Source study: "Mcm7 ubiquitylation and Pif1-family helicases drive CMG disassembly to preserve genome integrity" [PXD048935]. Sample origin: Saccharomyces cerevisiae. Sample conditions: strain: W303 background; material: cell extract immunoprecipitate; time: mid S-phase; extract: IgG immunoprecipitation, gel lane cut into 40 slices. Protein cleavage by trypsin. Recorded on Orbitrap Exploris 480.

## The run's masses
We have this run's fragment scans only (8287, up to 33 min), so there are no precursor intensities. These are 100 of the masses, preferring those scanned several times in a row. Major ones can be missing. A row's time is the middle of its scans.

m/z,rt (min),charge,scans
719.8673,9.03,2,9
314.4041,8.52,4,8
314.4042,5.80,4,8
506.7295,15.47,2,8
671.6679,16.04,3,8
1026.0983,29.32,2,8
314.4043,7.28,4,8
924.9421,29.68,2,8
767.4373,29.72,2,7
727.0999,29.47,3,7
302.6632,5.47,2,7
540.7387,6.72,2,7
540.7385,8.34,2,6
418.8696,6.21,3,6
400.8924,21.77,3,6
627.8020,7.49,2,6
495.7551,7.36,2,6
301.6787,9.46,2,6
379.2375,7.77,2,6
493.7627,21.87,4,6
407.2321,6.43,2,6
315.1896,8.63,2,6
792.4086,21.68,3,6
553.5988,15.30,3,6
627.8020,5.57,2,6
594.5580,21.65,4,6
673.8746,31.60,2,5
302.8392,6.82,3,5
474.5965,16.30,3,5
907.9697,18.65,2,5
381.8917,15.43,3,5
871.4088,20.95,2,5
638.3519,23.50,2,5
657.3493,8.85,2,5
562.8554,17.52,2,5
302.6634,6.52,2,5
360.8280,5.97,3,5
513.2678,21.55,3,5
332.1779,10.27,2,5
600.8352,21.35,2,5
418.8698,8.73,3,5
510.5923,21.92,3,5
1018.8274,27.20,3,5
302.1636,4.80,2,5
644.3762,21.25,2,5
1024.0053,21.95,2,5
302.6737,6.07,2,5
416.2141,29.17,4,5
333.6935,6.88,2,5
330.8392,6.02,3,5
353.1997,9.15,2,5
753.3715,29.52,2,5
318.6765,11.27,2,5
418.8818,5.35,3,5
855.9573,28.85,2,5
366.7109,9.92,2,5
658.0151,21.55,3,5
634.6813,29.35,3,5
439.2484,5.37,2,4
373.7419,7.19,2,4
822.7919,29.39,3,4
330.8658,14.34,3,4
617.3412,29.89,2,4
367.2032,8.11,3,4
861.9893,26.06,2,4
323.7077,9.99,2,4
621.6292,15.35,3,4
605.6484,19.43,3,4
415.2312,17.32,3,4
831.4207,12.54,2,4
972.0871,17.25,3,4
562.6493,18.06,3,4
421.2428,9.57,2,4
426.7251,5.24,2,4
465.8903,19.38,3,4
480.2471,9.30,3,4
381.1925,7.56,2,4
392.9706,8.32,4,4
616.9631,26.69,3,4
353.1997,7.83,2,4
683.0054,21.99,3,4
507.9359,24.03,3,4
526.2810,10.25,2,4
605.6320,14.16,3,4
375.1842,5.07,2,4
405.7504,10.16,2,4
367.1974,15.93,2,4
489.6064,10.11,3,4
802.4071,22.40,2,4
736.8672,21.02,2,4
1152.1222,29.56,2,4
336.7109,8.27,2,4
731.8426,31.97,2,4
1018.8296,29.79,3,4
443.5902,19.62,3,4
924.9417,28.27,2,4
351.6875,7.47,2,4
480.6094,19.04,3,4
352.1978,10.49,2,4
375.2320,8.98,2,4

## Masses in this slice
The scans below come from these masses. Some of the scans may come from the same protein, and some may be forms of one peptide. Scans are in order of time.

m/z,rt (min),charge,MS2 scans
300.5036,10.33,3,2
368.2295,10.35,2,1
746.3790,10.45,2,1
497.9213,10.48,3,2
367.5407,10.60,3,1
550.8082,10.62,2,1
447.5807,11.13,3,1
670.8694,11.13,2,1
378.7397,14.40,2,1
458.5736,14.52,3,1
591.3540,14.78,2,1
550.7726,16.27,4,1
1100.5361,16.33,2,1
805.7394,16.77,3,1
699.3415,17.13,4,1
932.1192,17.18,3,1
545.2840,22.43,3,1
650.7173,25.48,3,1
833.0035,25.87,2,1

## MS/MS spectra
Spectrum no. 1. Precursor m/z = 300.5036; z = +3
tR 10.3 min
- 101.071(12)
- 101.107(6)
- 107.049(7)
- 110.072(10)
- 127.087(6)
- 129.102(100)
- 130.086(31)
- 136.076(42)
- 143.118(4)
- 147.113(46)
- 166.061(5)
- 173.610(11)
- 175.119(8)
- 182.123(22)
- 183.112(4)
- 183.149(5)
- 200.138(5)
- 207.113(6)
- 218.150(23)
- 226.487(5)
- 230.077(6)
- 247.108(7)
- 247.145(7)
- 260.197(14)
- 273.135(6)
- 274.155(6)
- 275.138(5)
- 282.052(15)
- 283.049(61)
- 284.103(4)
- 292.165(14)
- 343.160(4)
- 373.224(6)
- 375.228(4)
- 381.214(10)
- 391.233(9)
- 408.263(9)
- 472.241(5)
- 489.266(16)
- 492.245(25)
Identified fragments: 147.113 [y1] | 218.150 [y2] | 381.214 [y3] | 292.165 [b2] | 391.233 [b3] | 129.102 [y1-H2O] | 130.086 [y1-NH3] | 200.138 [y2-H2O] | 492.245 [y4-NH3] | 274.155 [b2-H2O] | 275.138 [b2-NH3] | 373.224 [b3-H2O] | 101.107 [a1] | 101.071 [imm. Q] | 136.076 [imm. Y]
Interpretation: KYVQYAK
Estimated confidence: 98%
From: DNA replication licensing factor MCM3 (MCM3, P24279)

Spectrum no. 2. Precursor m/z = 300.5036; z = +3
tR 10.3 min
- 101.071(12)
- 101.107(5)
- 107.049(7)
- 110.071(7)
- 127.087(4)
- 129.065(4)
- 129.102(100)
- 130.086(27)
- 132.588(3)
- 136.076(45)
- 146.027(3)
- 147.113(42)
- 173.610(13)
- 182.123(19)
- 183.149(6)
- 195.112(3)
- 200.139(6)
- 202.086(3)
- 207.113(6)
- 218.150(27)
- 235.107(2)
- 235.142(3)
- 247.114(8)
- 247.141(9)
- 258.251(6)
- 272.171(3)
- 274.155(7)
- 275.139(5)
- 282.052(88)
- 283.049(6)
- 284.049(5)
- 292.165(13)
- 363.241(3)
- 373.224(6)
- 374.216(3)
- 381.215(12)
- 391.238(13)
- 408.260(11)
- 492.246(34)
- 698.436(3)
The same precursor as scan 1 and at about the same time. Recurring here: that scan's b2, b3, y1, y2 and y3.
Identified fragments: 147.113 [y1] | 218.150 [y2] | 381.215 [y3] | 292.165 [b2] | 391.238 [b3] | 129.102 [y1-H2O] | 130.086 [y1-NH3] | 200.139 [y2-H2O] | 492.246 [y4-NH3] | 274.155 [b2-H2O] | 275.139 [b2-NH3] | 373.224 [b3-H2O] | 101.107 [a1] | 363.241 [a3] | 207.113 [YA-CO internal] | 235.107 [YA internal] | 101.071 [imm. Q] | 136.076 [imm. Y]
Interpretation: KYVQYAK
Estimated confidence: 98%
From: DNA replication licensing factor MCM3 (MCM3, P24279)

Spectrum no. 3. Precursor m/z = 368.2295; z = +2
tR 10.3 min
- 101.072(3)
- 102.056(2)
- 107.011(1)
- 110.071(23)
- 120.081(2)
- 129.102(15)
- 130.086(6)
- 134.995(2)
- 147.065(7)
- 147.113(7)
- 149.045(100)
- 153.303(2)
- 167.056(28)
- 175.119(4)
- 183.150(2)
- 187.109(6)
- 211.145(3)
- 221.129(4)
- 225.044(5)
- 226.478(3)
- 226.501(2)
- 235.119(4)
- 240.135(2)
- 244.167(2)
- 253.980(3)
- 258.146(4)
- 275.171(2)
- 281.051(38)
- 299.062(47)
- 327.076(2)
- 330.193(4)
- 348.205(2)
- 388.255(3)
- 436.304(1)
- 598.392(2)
Identified fragments: none
Interpretation: no confident match

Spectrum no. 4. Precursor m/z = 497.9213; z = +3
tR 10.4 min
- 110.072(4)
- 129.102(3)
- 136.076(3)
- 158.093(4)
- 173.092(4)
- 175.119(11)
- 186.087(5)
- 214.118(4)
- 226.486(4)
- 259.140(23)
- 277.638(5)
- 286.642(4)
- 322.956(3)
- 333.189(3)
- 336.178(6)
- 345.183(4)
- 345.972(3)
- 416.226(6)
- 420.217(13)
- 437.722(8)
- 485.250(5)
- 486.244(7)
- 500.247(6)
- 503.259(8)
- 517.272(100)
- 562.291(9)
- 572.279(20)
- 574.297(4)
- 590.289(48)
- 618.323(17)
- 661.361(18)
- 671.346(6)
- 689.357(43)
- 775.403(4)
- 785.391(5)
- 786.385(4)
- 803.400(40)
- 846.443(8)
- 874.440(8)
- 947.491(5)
Identified fragments: 175.119 [y1] | 333.189 [y3] | 420.217 [y4] | 517.272 [y5] | 259.140 [y5++] | 618.323 [y6] | 345.183 [b3] | 416.226 [b4] | 503.259 [b5] | 590.289 [b6] | 689.357 [b7] | 803.400 [b8] | 874.440 [b9] | 437.722 [b9++] | 158.093 [y1-NH3] | 500.247 [y5-NH3] | 486.244 [y10-H2O++] | 485.250 [b5-H2O] | 572.279 [b6-H2O] | 286.642 [b6-H2O++] | 671.346 [b7-H2O] | 336.178 [b7-H2O++] | 785.391 [b8-H2O] | 562.291 [a6] | 661.361 [a7] | 775.403 [a8] | 846.443 [a9] | 173.092 [TA internal] | 186.087 [NA internal] | 214.118 [VN internal]
Interpretation: RSTASSVNATPSSAR
Estimated confidence: 99%
From: DNA replication licensing factor MCM3 (MCM3, P24279)

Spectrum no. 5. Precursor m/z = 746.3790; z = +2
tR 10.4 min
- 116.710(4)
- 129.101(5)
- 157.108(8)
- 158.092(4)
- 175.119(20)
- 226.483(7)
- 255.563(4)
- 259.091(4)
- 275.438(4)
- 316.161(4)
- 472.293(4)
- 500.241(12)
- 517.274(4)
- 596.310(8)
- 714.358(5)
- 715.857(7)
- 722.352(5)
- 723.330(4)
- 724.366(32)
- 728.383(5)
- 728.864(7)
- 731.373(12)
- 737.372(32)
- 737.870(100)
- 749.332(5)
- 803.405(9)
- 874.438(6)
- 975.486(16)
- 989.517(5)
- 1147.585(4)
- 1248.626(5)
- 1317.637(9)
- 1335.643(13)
The same neutral mass as scan 4, at another charge and at about the same time. Shared peaks include that scan's b8, b9, y1 and y5.
Identified fragments: 175.119 [y1] | 517.274 [y5] | 989.517 [y10] | 1147.585 [y12] | 1248.626 [y13] | 1335.643 [y14] | 803.405 [b8] | 874.438 [b9] | 975.486 [b10] | 1317.637 [b14] | 157.108 [y1-H2O] | 158.092 [y1-NH3] | 316.161 [y3-NH3] | 500.241 [y5-NH3] | 737.372 [p-H2O++] | 737.870 [p-NH3++]
Interpretation: RSTASSVNATPSSAR
Estimated confidence: 99%
From: DNA replication licensing factor MCM3 (MCM3, P24279)

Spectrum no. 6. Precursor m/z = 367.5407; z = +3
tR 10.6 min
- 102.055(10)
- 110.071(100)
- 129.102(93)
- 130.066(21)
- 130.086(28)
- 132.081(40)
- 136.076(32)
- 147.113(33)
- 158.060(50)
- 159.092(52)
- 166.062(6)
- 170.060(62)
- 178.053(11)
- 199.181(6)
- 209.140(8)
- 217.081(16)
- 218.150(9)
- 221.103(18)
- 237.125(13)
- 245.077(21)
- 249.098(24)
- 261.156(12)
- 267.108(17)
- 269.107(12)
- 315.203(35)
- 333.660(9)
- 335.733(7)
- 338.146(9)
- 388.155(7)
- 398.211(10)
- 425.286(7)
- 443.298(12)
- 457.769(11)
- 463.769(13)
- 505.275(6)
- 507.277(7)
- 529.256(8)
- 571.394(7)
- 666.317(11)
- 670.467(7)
Identified fragments: 147.113 [y1] | 218.150 [y2] | 315.203 [y3] | 443.298 [y4] | 571.394 [y5] | 670.467 [y6] | 335.733 [y6++] | 457.769 [y8++] | 129.102 [y1-H2O] | 130.086 [y1-NH3] | 425.286 [y4-H2O] | 102.055 [imm. E] | 159.092 [imm. W]
Interpretation: WDEVKKPAK
Estimated confidence: 99%
From: RNA polymerase II degradation factor 1 (DEF1, P35732)

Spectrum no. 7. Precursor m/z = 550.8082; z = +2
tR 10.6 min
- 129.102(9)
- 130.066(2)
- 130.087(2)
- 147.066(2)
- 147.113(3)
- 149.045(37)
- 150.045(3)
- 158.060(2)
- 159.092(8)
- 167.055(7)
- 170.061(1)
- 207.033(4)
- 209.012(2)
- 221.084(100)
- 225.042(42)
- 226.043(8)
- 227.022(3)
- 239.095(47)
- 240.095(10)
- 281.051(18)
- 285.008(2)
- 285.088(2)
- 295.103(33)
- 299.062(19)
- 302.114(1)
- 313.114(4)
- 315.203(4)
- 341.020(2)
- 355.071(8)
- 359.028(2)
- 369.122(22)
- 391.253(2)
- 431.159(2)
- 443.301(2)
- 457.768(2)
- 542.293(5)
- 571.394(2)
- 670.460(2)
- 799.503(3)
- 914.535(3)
The same neutral mass as scan 6, at another charge and at about the same time. Shared peaks include scan 6's y1, y3, y4, y5, y6 and y8++.
Identified fragments: 147.113 [y1] | 315.203 [y3] | 443.301 [y4] | 571.394 [y5] | 670.460 [y6] | 799.503 [y7] | 914.535 [y8] | 457.768 [y8++] | 302.114 [b2] | 431.159 [b3] | 129.102 [y1-H2O] | 130.087 [y1-NH3] | 391.253 [y7-H2O++] | 542.293 [p-NH3++] | 159.092 [imm. W]
Interpretation: WDEVKKPAK
Estimated confidence: 90%
From: RNA polymerase II degradation factor 1 (DEF1, P35732)

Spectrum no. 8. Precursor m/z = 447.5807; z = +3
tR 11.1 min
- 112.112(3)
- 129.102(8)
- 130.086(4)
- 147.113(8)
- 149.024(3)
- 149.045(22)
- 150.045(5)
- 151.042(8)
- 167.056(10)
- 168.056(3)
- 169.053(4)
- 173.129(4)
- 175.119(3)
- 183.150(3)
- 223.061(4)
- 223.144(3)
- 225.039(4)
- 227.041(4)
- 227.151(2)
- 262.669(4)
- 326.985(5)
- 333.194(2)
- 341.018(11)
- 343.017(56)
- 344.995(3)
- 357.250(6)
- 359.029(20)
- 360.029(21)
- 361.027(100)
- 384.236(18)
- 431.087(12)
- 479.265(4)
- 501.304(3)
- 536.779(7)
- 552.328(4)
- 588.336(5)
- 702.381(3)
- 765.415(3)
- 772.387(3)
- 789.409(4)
Identified fragments: 147.113 [y1] | 357.250 [y3] | 501.304 [y5] | 588.336 [y6] | 702.381 [y7] | 789.409 [y8] | 384.236 [b3] | 552.328 [b5] | 129.102 [y1-H2O] | 130.086 [y1-NH3] | 772.387 [y8-NH3]
Interpretation: VRQPASNSGSPIK
Estimated confidence: 90%
From: DNA replication licensing factor MCM3 (MCM3, P24279)

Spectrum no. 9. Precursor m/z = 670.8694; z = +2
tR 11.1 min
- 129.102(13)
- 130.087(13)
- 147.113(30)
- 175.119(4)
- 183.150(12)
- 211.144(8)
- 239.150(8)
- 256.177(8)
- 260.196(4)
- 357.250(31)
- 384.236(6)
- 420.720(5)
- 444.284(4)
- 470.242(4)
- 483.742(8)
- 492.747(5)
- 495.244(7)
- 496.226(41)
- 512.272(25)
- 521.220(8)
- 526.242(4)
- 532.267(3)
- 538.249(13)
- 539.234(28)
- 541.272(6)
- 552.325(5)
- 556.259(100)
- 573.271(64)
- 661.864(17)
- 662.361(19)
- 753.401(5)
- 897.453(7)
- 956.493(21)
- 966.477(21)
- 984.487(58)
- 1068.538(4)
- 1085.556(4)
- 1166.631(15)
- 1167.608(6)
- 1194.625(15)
The same neutral mass as scan 8, at another charge and at about the same time. Recurring here: scan 8's b3, b5, y1 and y3.
Identified fragments: 147.113 [y1] | 260.196 [y2] | 357.250 [y3] | 444.284 [y4] | 1085.556 [y11] | 256.177 [b2] | 384.236 [b3] | 552.325 [b5] | 753.401 [b7] | 420.720 [b8++] | 897.453 [b9] | 984.487 [b10] | 492.747 [b10++] | 541.272 [b11++] | 1194.625 [b12] | 129.102 [y1-H2O] | 130.087 [y1-NH3] | 1068.538 [y11-NH3] | 239.150 [b2-NH3] | 966.477 [b10-H2O] | 483.742 [b10-H2O++] | 532.267 [b11-H2O++] | 956.493 [a10] | 1166.631 [a12] | 661.864 [p-H2O++] | 662.361 [p-NH3++] | 183.150 [PI-CO internal] | 211.144 [PI internal]
Interpretation: VRQPASNSGSPIK
Estimated confidence: 99%
From: DNA replication licensing factor MCM3 (MCM3, P24279)

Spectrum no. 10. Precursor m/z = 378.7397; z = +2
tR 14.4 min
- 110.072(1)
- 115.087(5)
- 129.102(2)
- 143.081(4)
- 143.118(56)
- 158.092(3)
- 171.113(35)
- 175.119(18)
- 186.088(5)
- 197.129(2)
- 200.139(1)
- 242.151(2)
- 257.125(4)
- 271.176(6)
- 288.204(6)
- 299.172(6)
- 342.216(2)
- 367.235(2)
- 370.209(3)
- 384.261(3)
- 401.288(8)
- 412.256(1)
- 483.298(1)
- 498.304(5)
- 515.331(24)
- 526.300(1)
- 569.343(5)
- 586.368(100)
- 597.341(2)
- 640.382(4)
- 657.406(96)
Identified fragments: 175.119 [y1] | 288.204 [y2] | 401.288 [y3] | 515.331 [y4] | 586.368 [y5] | 657.406 [y6] | 171.113 [b2] | 242.151 [b3] | 158.092 [y1-NH3] | 271.176 [y2-NH3] | 384.261 [y3-NH3] | 498.304 [y4-NH3] | 569.343 [y5-NH3] | 640.382 [y6-NH3] | 143.118 [a2] | 115.087 [AA-CO internal] | 143.081 [AA internal] | 186.088 [AN internal] | 257.125 [AAN internal] | 299.172 [ANL internal] | 370.209 [AANL internal] | 412.256 [ANLL internal]
Interpretation: VAANLLR
Estimated confidence: 95%
From: DNA replication licensing factor MCM3 (MCM3, P24279)

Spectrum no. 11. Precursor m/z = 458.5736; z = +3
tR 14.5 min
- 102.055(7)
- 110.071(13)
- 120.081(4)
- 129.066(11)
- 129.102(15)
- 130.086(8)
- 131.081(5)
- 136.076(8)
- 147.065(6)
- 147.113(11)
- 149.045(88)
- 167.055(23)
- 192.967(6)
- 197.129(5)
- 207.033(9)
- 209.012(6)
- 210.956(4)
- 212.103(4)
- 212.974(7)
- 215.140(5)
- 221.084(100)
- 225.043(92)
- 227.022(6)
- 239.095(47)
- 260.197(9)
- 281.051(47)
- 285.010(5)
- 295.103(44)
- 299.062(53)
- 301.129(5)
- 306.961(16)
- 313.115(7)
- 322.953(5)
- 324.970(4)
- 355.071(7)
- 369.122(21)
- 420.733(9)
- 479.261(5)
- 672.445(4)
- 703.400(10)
Identified fragments: 147.113 [y1] | 260.197 [y2] | 703.400 [y6] | 420.733 [y7++] | 129.102 [y1-H2O] | 130.086 [y1-NH3] | 102.055 [a1] | 110.071 [imm. H] | 136.076 [imm. Y]
Interpretation: EQLYHSQVELK
Estimated confidence: 90%
From: E3 ubiquitin-protein ligase PEP5 (PEP5, P12868)

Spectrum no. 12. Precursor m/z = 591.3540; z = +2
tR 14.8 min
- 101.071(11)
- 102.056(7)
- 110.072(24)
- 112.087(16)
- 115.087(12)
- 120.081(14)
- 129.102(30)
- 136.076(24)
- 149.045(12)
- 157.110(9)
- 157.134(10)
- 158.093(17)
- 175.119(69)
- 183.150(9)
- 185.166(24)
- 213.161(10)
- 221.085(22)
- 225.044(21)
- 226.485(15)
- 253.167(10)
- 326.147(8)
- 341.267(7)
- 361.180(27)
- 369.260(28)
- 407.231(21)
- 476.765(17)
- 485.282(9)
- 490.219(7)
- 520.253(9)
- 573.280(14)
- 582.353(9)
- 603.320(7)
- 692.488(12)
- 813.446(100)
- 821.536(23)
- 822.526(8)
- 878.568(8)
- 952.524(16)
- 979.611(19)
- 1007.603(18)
Identified fragments: 175.119 [y1] | 361.180 [y3] | 490.219 [y4] | 603.320 [y5] | 813.446 [y7] | 407.231 [y7++] | 485.282 [y8++] | 213.161 [b2] | 369.260 [b3] | 692.488 [b6] | 821.536 [b7] | 878.568 [b8] | 1007.603 [b9] | 157.110 [y1-H2O] | 158.093 [y1-NH3] | 952.524 [y8-NH3] | 476.765 [y8-NH3++] | 185.166 [a2] | 341.267 [a3] | 582.353 [p-H2O++] | 102.056 [imm. E] | 112.087 [imm. R-NH3]
Interpretation: VLRPIIEGER
Estimated confidence: 99%
From: E3 ubiquitin-protein ligase PEP5 (PEP5, P12868)

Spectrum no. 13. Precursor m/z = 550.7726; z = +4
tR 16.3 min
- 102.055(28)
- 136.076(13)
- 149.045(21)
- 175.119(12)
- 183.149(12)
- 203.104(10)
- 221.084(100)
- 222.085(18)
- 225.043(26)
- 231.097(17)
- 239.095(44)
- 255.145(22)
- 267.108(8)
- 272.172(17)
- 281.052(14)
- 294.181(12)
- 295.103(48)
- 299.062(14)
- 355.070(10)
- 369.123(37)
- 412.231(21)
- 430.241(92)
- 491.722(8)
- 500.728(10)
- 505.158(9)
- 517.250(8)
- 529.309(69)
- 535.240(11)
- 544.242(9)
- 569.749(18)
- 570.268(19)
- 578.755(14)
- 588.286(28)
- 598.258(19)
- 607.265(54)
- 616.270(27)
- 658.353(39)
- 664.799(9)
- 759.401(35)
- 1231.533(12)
Identified fragments: 175.119 [y1] | 272.172 [y2] | 430.241 [y4] | 529.309 [y5] | 658.353 [y6] | 759.401 [y7] | 267.108 [b2] | 517.250 [b4] | 588.286 [b5] | 500.728 [b9++] | 544.242 [b10++] | 1231.533 [b12] | 616.270 [b12++] | 664.799 [b13++] | 255.145 [y2-NH3] | 412.231 [y4-H2O] | 491.722 [b9-H2O++] | 535.240 [b10-H2O++] | 578.755 [b11-H2O++] | 607.265 [b12-H2O++] | 102.055 [a1] | 203.104 [TE-CO internal] | 231.097 [TE internal]
Interpretation: EHLHAPEEGSSGPLTEVGTPR
Estimated confidence: 99%
From: DNA replication licensing factor MCM3 (MCM3, P24279)

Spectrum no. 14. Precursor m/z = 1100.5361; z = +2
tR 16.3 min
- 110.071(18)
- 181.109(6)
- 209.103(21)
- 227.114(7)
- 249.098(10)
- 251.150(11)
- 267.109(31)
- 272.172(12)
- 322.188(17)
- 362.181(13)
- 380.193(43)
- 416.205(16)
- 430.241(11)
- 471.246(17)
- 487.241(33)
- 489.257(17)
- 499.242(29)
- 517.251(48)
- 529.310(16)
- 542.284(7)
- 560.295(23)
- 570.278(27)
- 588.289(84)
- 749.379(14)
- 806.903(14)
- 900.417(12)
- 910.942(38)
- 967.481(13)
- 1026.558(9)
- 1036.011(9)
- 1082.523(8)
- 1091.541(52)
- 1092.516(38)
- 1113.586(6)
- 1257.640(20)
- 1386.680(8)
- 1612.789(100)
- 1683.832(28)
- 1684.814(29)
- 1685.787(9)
Same neutral mass as scan 13, at another charge and at about the same time. Recurring here: scan 13's b2, b4, b5, y2, y4 and y5.
Identified fragments: 272.172 [y2] | 430.241 [y4] | 529.310 [y5] | 1026.558 [y10] | 1113.586 [y11] | 1257.640 [y13] | 1386.680 [y14] | 1612.789 [y16] | 806.903 [y16++] | 1683.832 [y17] | 910.942 [y18++] | 967.481 [y19++] | 1036.011 [y20++] | 267.109 [b2] | 380.193 [b3] | 517.251 [b4] | 588.289 [b5] | 249.098 [b2-H2O] | 362.181 [b3-H2O] | 499.242 [b4-H2O] | 570.278 [b5-H2O] | 489.257 [a4] | 560.295 [a5] | 1091.541 [p-H2O++] | 181.109 [HA-CO internal] | 209.103 [HA internal] | 251.150 [HL internal] | 322.188 [LHA internal] | 110.071 [imm. H]
Interpretation: EHLHAPEEGSSGPLTEVGTPR
Estimated confidence: 99%
From: DNA replication licensing factor MCM3 (MCM3, P24279)

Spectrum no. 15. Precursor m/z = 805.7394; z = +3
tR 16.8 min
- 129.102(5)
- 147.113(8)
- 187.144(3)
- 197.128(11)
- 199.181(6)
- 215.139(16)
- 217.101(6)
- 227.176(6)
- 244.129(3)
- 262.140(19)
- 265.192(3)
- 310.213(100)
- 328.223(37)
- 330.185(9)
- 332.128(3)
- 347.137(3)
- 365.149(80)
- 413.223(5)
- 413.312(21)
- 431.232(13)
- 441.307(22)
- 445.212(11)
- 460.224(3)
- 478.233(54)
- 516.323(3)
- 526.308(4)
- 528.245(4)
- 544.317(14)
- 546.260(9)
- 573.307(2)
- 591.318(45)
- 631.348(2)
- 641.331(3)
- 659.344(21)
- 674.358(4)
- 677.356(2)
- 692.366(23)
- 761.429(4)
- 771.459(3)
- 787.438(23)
Identified fragments: none
Interpretation: unidentified

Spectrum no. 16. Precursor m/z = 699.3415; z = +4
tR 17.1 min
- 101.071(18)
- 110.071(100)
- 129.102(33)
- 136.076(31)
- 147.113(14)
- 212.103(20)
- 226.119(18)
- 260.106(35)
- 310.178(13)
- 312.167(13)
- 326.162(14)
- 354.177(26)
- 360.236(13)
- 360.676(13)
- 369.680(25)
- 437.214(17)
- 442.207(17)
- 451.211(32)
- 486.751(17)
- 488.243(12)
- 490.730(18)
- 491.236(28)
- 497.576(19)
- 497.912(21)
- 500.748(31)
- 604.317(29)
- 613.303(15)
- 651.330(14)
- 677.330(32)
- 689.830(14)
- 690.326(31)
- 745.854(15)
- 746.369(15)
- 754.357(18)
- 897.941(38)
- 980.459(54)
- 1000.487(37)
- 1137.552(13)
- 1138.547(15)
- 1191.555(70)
Identified fragments: 147.113 [y1] | 310.178 [y2] | 754.357 [y6] | 442.207 [y7++] | 980.459 [y8] | 490.730 [y8++] | 1191.555 [y10] | 897.941 [y15++] | 651.330 [b5] | 326.162 [b5++] | 369.680 [b6++] | 451.211 [b7++] | 1000.487 [b8] | 500.748 [b8++] | 613.303 [b10++] | 677.330 [b11++] | 745.854 [b12++] | 497.576 [b12+++] | 129.102 [y1-H2O] | 360.676 [b6-H2O++] | 212.103 [PN internal] | 226.119 [PQ internal] | 354.177 [PQQ internal] | 491.236 [PQQH internal] | 604.317 [PQQHL internal] | 101.071 [imm. Q] | 110.071 [imm. H] | 136.076 [imm. Y] | 497.912 [b12+++ isotope]
Interpretation: KEQQHSYVPQQHLPNPEDDITYK
Estimated confidence: 99%
From: RNA polymerase II degradation factor 1 (DEF1, P35732)

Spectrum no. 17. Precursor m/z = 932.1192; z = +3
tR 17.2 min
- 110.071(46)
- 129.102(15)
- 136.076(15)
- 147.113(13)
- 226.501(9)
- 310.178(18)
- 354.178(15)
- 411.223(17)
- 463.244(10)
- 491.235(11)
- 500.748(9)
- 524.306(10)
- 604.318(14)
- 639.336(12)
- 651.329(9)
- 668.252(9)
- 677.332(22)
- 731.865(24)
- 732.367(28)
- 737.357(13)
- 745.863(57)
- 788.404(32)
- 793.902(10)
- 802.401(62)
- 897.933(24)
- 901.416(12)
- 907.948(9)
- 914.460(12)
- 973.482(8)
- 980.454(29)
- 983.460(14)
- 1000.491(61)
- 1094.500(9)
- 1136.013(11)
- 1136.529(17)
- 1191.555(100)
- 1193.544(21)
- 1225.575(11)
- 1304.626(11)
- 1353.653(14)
The same neutral mass as scan 16, in a different charge state and at about the same time. Recurring here: scan 16's b8++, b11++, b12++, y1, y2, y8, y10 and y15++.
Identified fragments: 147.113 [y1] | 310.178 [y2] | 411.223 [y3] | 524.306 [y4] | 639.336 [y5] | 980.454 [y8] | 1094.500 [y9] | 1191.555 [y10] | 1304.626 [y11] | 897.933 [y15++] | 651.329 [b5] | 901.416 [b7] | 1000.491 [b8] | 500.748 [b8++] | 1225.575 [b10] | 1353.653 [b11] | 677.332 [b11++] | 745.863 [b12++] | 802.401 [b13++] | 907.948 [b15++] | 1136.013 [b19++] | 129.102 [y1-H2O] | 983.460 [b8-NH3] | 737.357 [b12-NH3++] | 793.902 [b13-NH3++] | 354.178 [PQQ internal] | 491.235 [PQQH internal] | 604.318 [PQQHL internal] | 668.252 [PNPEDD internal] | 110.071 [imm. H] | 136.076 [imm. Y]
Interpretation: KEQQHSYVPQQHLPNPEDDITYK
Estimated confidence: 99%
From: RNA polymerase II degradation factor 1 (DEF1, P35732)

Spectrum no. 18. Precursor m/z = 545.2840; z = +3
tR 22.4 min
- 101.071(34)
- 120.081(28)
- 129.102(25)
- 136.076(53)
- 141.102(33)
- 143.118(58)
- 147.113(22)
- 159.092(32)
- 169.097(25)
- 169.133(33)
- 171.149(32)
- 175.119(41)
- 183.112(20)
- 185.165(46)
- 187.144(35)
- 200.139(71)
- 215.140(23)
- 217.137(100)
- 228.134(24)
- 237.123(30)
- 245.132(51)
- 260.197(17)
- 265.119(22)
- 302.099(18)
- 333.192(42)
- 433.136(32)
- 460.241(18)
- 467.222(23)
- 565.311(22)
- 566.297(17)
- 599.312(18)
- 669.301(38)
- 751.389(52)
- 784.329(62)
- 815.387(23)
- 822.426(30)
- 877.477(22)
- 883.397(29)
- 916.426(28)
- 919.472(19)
Identified fragments: 175.119 [y1] | 599.312 [y5] | 815.387 [y7] | 916.426 [y8] | 228.134 [b2] | 751.389 [y13-H2O++] | 200.139 [a2] | 136.076 [imm. Y]
Interpretation: NITYLLTSEGVMHR
Estimated confidence: 90%
From: E3 ubiquitin-protein ligase PEP5 (PEP5, P12868)

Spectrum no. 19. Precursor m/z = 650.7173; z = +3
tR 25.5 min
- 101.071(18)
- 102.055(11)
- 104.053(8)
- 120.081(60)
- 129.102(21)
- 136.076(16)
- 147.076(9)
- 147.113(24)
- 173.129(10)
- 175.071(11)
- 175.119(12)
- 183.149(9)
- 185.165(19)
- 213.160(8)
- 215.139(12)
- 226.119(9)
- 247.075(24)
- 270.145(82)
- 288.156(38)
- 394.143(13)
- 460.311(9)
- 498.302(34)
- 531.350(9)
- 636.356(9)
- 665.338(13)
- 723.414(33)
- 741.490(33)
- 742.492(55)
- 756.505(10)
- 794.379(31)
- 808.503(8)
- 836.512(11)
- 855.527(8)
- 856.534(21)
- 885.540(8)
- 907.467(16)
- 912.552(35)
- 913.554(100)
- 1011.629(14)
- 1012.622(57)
Identified fragments: 147.113 [y1] | 756.505 [y7] | 885.540 [y8] | 498.302 [b4] | 723.414 [b6] | 129.102 [y1-H2O] | 102.055 [a1] | 101.071 [imm. Q]
Interpretation: ERVIPQLTQEAINVIVK
Estimated confidence: 90%
From: DNA replication licensing factor MCM3 (MCM3, P24279)

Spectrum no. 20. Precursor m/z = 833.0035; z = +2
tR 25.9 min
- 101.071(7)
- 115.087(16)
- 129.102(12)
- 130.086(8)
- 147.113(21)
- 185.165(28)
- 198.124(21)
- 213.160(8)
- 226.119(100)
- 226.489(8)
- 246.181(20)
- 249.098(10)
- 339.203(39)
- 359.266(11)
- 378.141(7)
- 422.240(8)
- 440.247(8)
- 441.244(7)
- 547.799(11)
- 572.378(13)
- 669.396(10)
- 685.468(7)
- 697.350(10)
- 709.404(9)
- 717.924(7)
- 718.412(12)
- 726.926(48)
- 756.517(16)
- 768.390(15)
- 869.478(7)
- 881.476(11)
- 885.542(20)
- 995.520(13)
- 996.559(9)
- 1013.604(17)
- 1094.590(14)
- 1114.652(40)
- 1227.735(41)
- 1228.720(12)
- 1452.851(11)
Compared with scan 19, the neutral mass is about 285.14 Da lighter. Recurring here: scan 19's y1 and y8. Shifted by that mass: that scan's b4 to 213.160 (b2 here).
Identified fragments: 147.113 [y1] | 246.181 [y2] | 359.266 [y3] | 572.378 [y5] | 685.468 [y6] | 885.542 [y8] | 1013.604 [y9] | 1114.652 [y10] | 1227.735 [y11] | 1452.851 [y13] | 726.926 [y13++] | 213.160 [b2] | 129.102 [y1-H2O] | 130.086 [y1-NH3] | 669.396 [y12-H2O++] | 717.924 [y13-H2O++] | 718.412 [y13-NH3++] | 185.165 [a2] | 198.124 [PQ-CO internal] | 226.119 [PQ internal] | 339.203 [IPQ internal] | 697.350 [PQLTQE internal] | 101.071 [imm. Q]
Interpretation: VIPQLTQEAINVIVK
Estimated confidence: 99%
From: DNA replication licensing factor MCM3 (MCM3, P24279)

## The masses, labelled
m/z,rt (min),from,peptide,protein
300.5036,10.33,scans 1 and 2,KYVQYAK,MCM3
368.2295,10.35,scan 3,not assigned,-
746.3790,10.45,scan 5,RSTASSVNATPSSAR,MCM3
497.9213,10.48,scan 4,RSTASSVNATPSSAR,MCM3
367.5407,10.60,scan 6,WDEVKKPAK,DEF1
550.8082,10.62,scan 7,WDEVKKPAK,DEF1
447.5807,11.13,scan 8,VRQPASNSGSPIK,MCM3
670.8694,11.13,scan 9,VRQPASNSGSPIK,MCM3
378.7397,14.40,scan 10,VAANLLR,MCM3
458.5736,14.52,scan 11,EQLYHSQVELK,PEP5
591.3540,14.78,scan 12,VLRPIIEGER,PEP5
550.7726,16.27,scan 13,EHLHAPEEGSSGPLTEVGTPR,MCM3
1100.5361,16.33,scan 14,EHLHAPEEGSSGPLTEVGTPR,MCM3
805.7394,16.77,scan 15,not assigned,-
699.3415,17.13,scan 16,KEQQHSYVPQQHLPNPEDDITYK,DEF1
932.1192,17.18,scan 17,KEQQHSYVPQQHLPNPEDDITYK,DEF1
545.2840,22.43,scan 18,NITYLLTSEGVMHR,PEP5
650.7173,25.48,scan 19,ERVIPQLTQEAINVIVK,MCM3
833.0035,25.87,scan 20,VIPQLTQEAINVIVK,MCM3

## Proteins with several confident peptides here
- Scans 1, 2, 4, 5, 8, 9, 10, 13, 14, 19 and 20: 7 peptides of DNA replication licensing factor MCM3 (MCM3, P24279). These scans cover residues 658-681, 728-734, 772-784, 789-803 and 850-870 of its 971 residues.
- Scans 6, 7, 16 and 17: 2 peptides of RNA polymerase II degradation factor 1 (DEF1, P35732). These scans cover residues 66-74 and 81-103 of its 738 residues.
- Scans 11, 12 and 18: 3 peptides of E3 ubiquitin-protein ligase PEP5 (PEP5, P12868). These scans cover residues 113-123, 333-346 and 843-852 of its 1029 residues.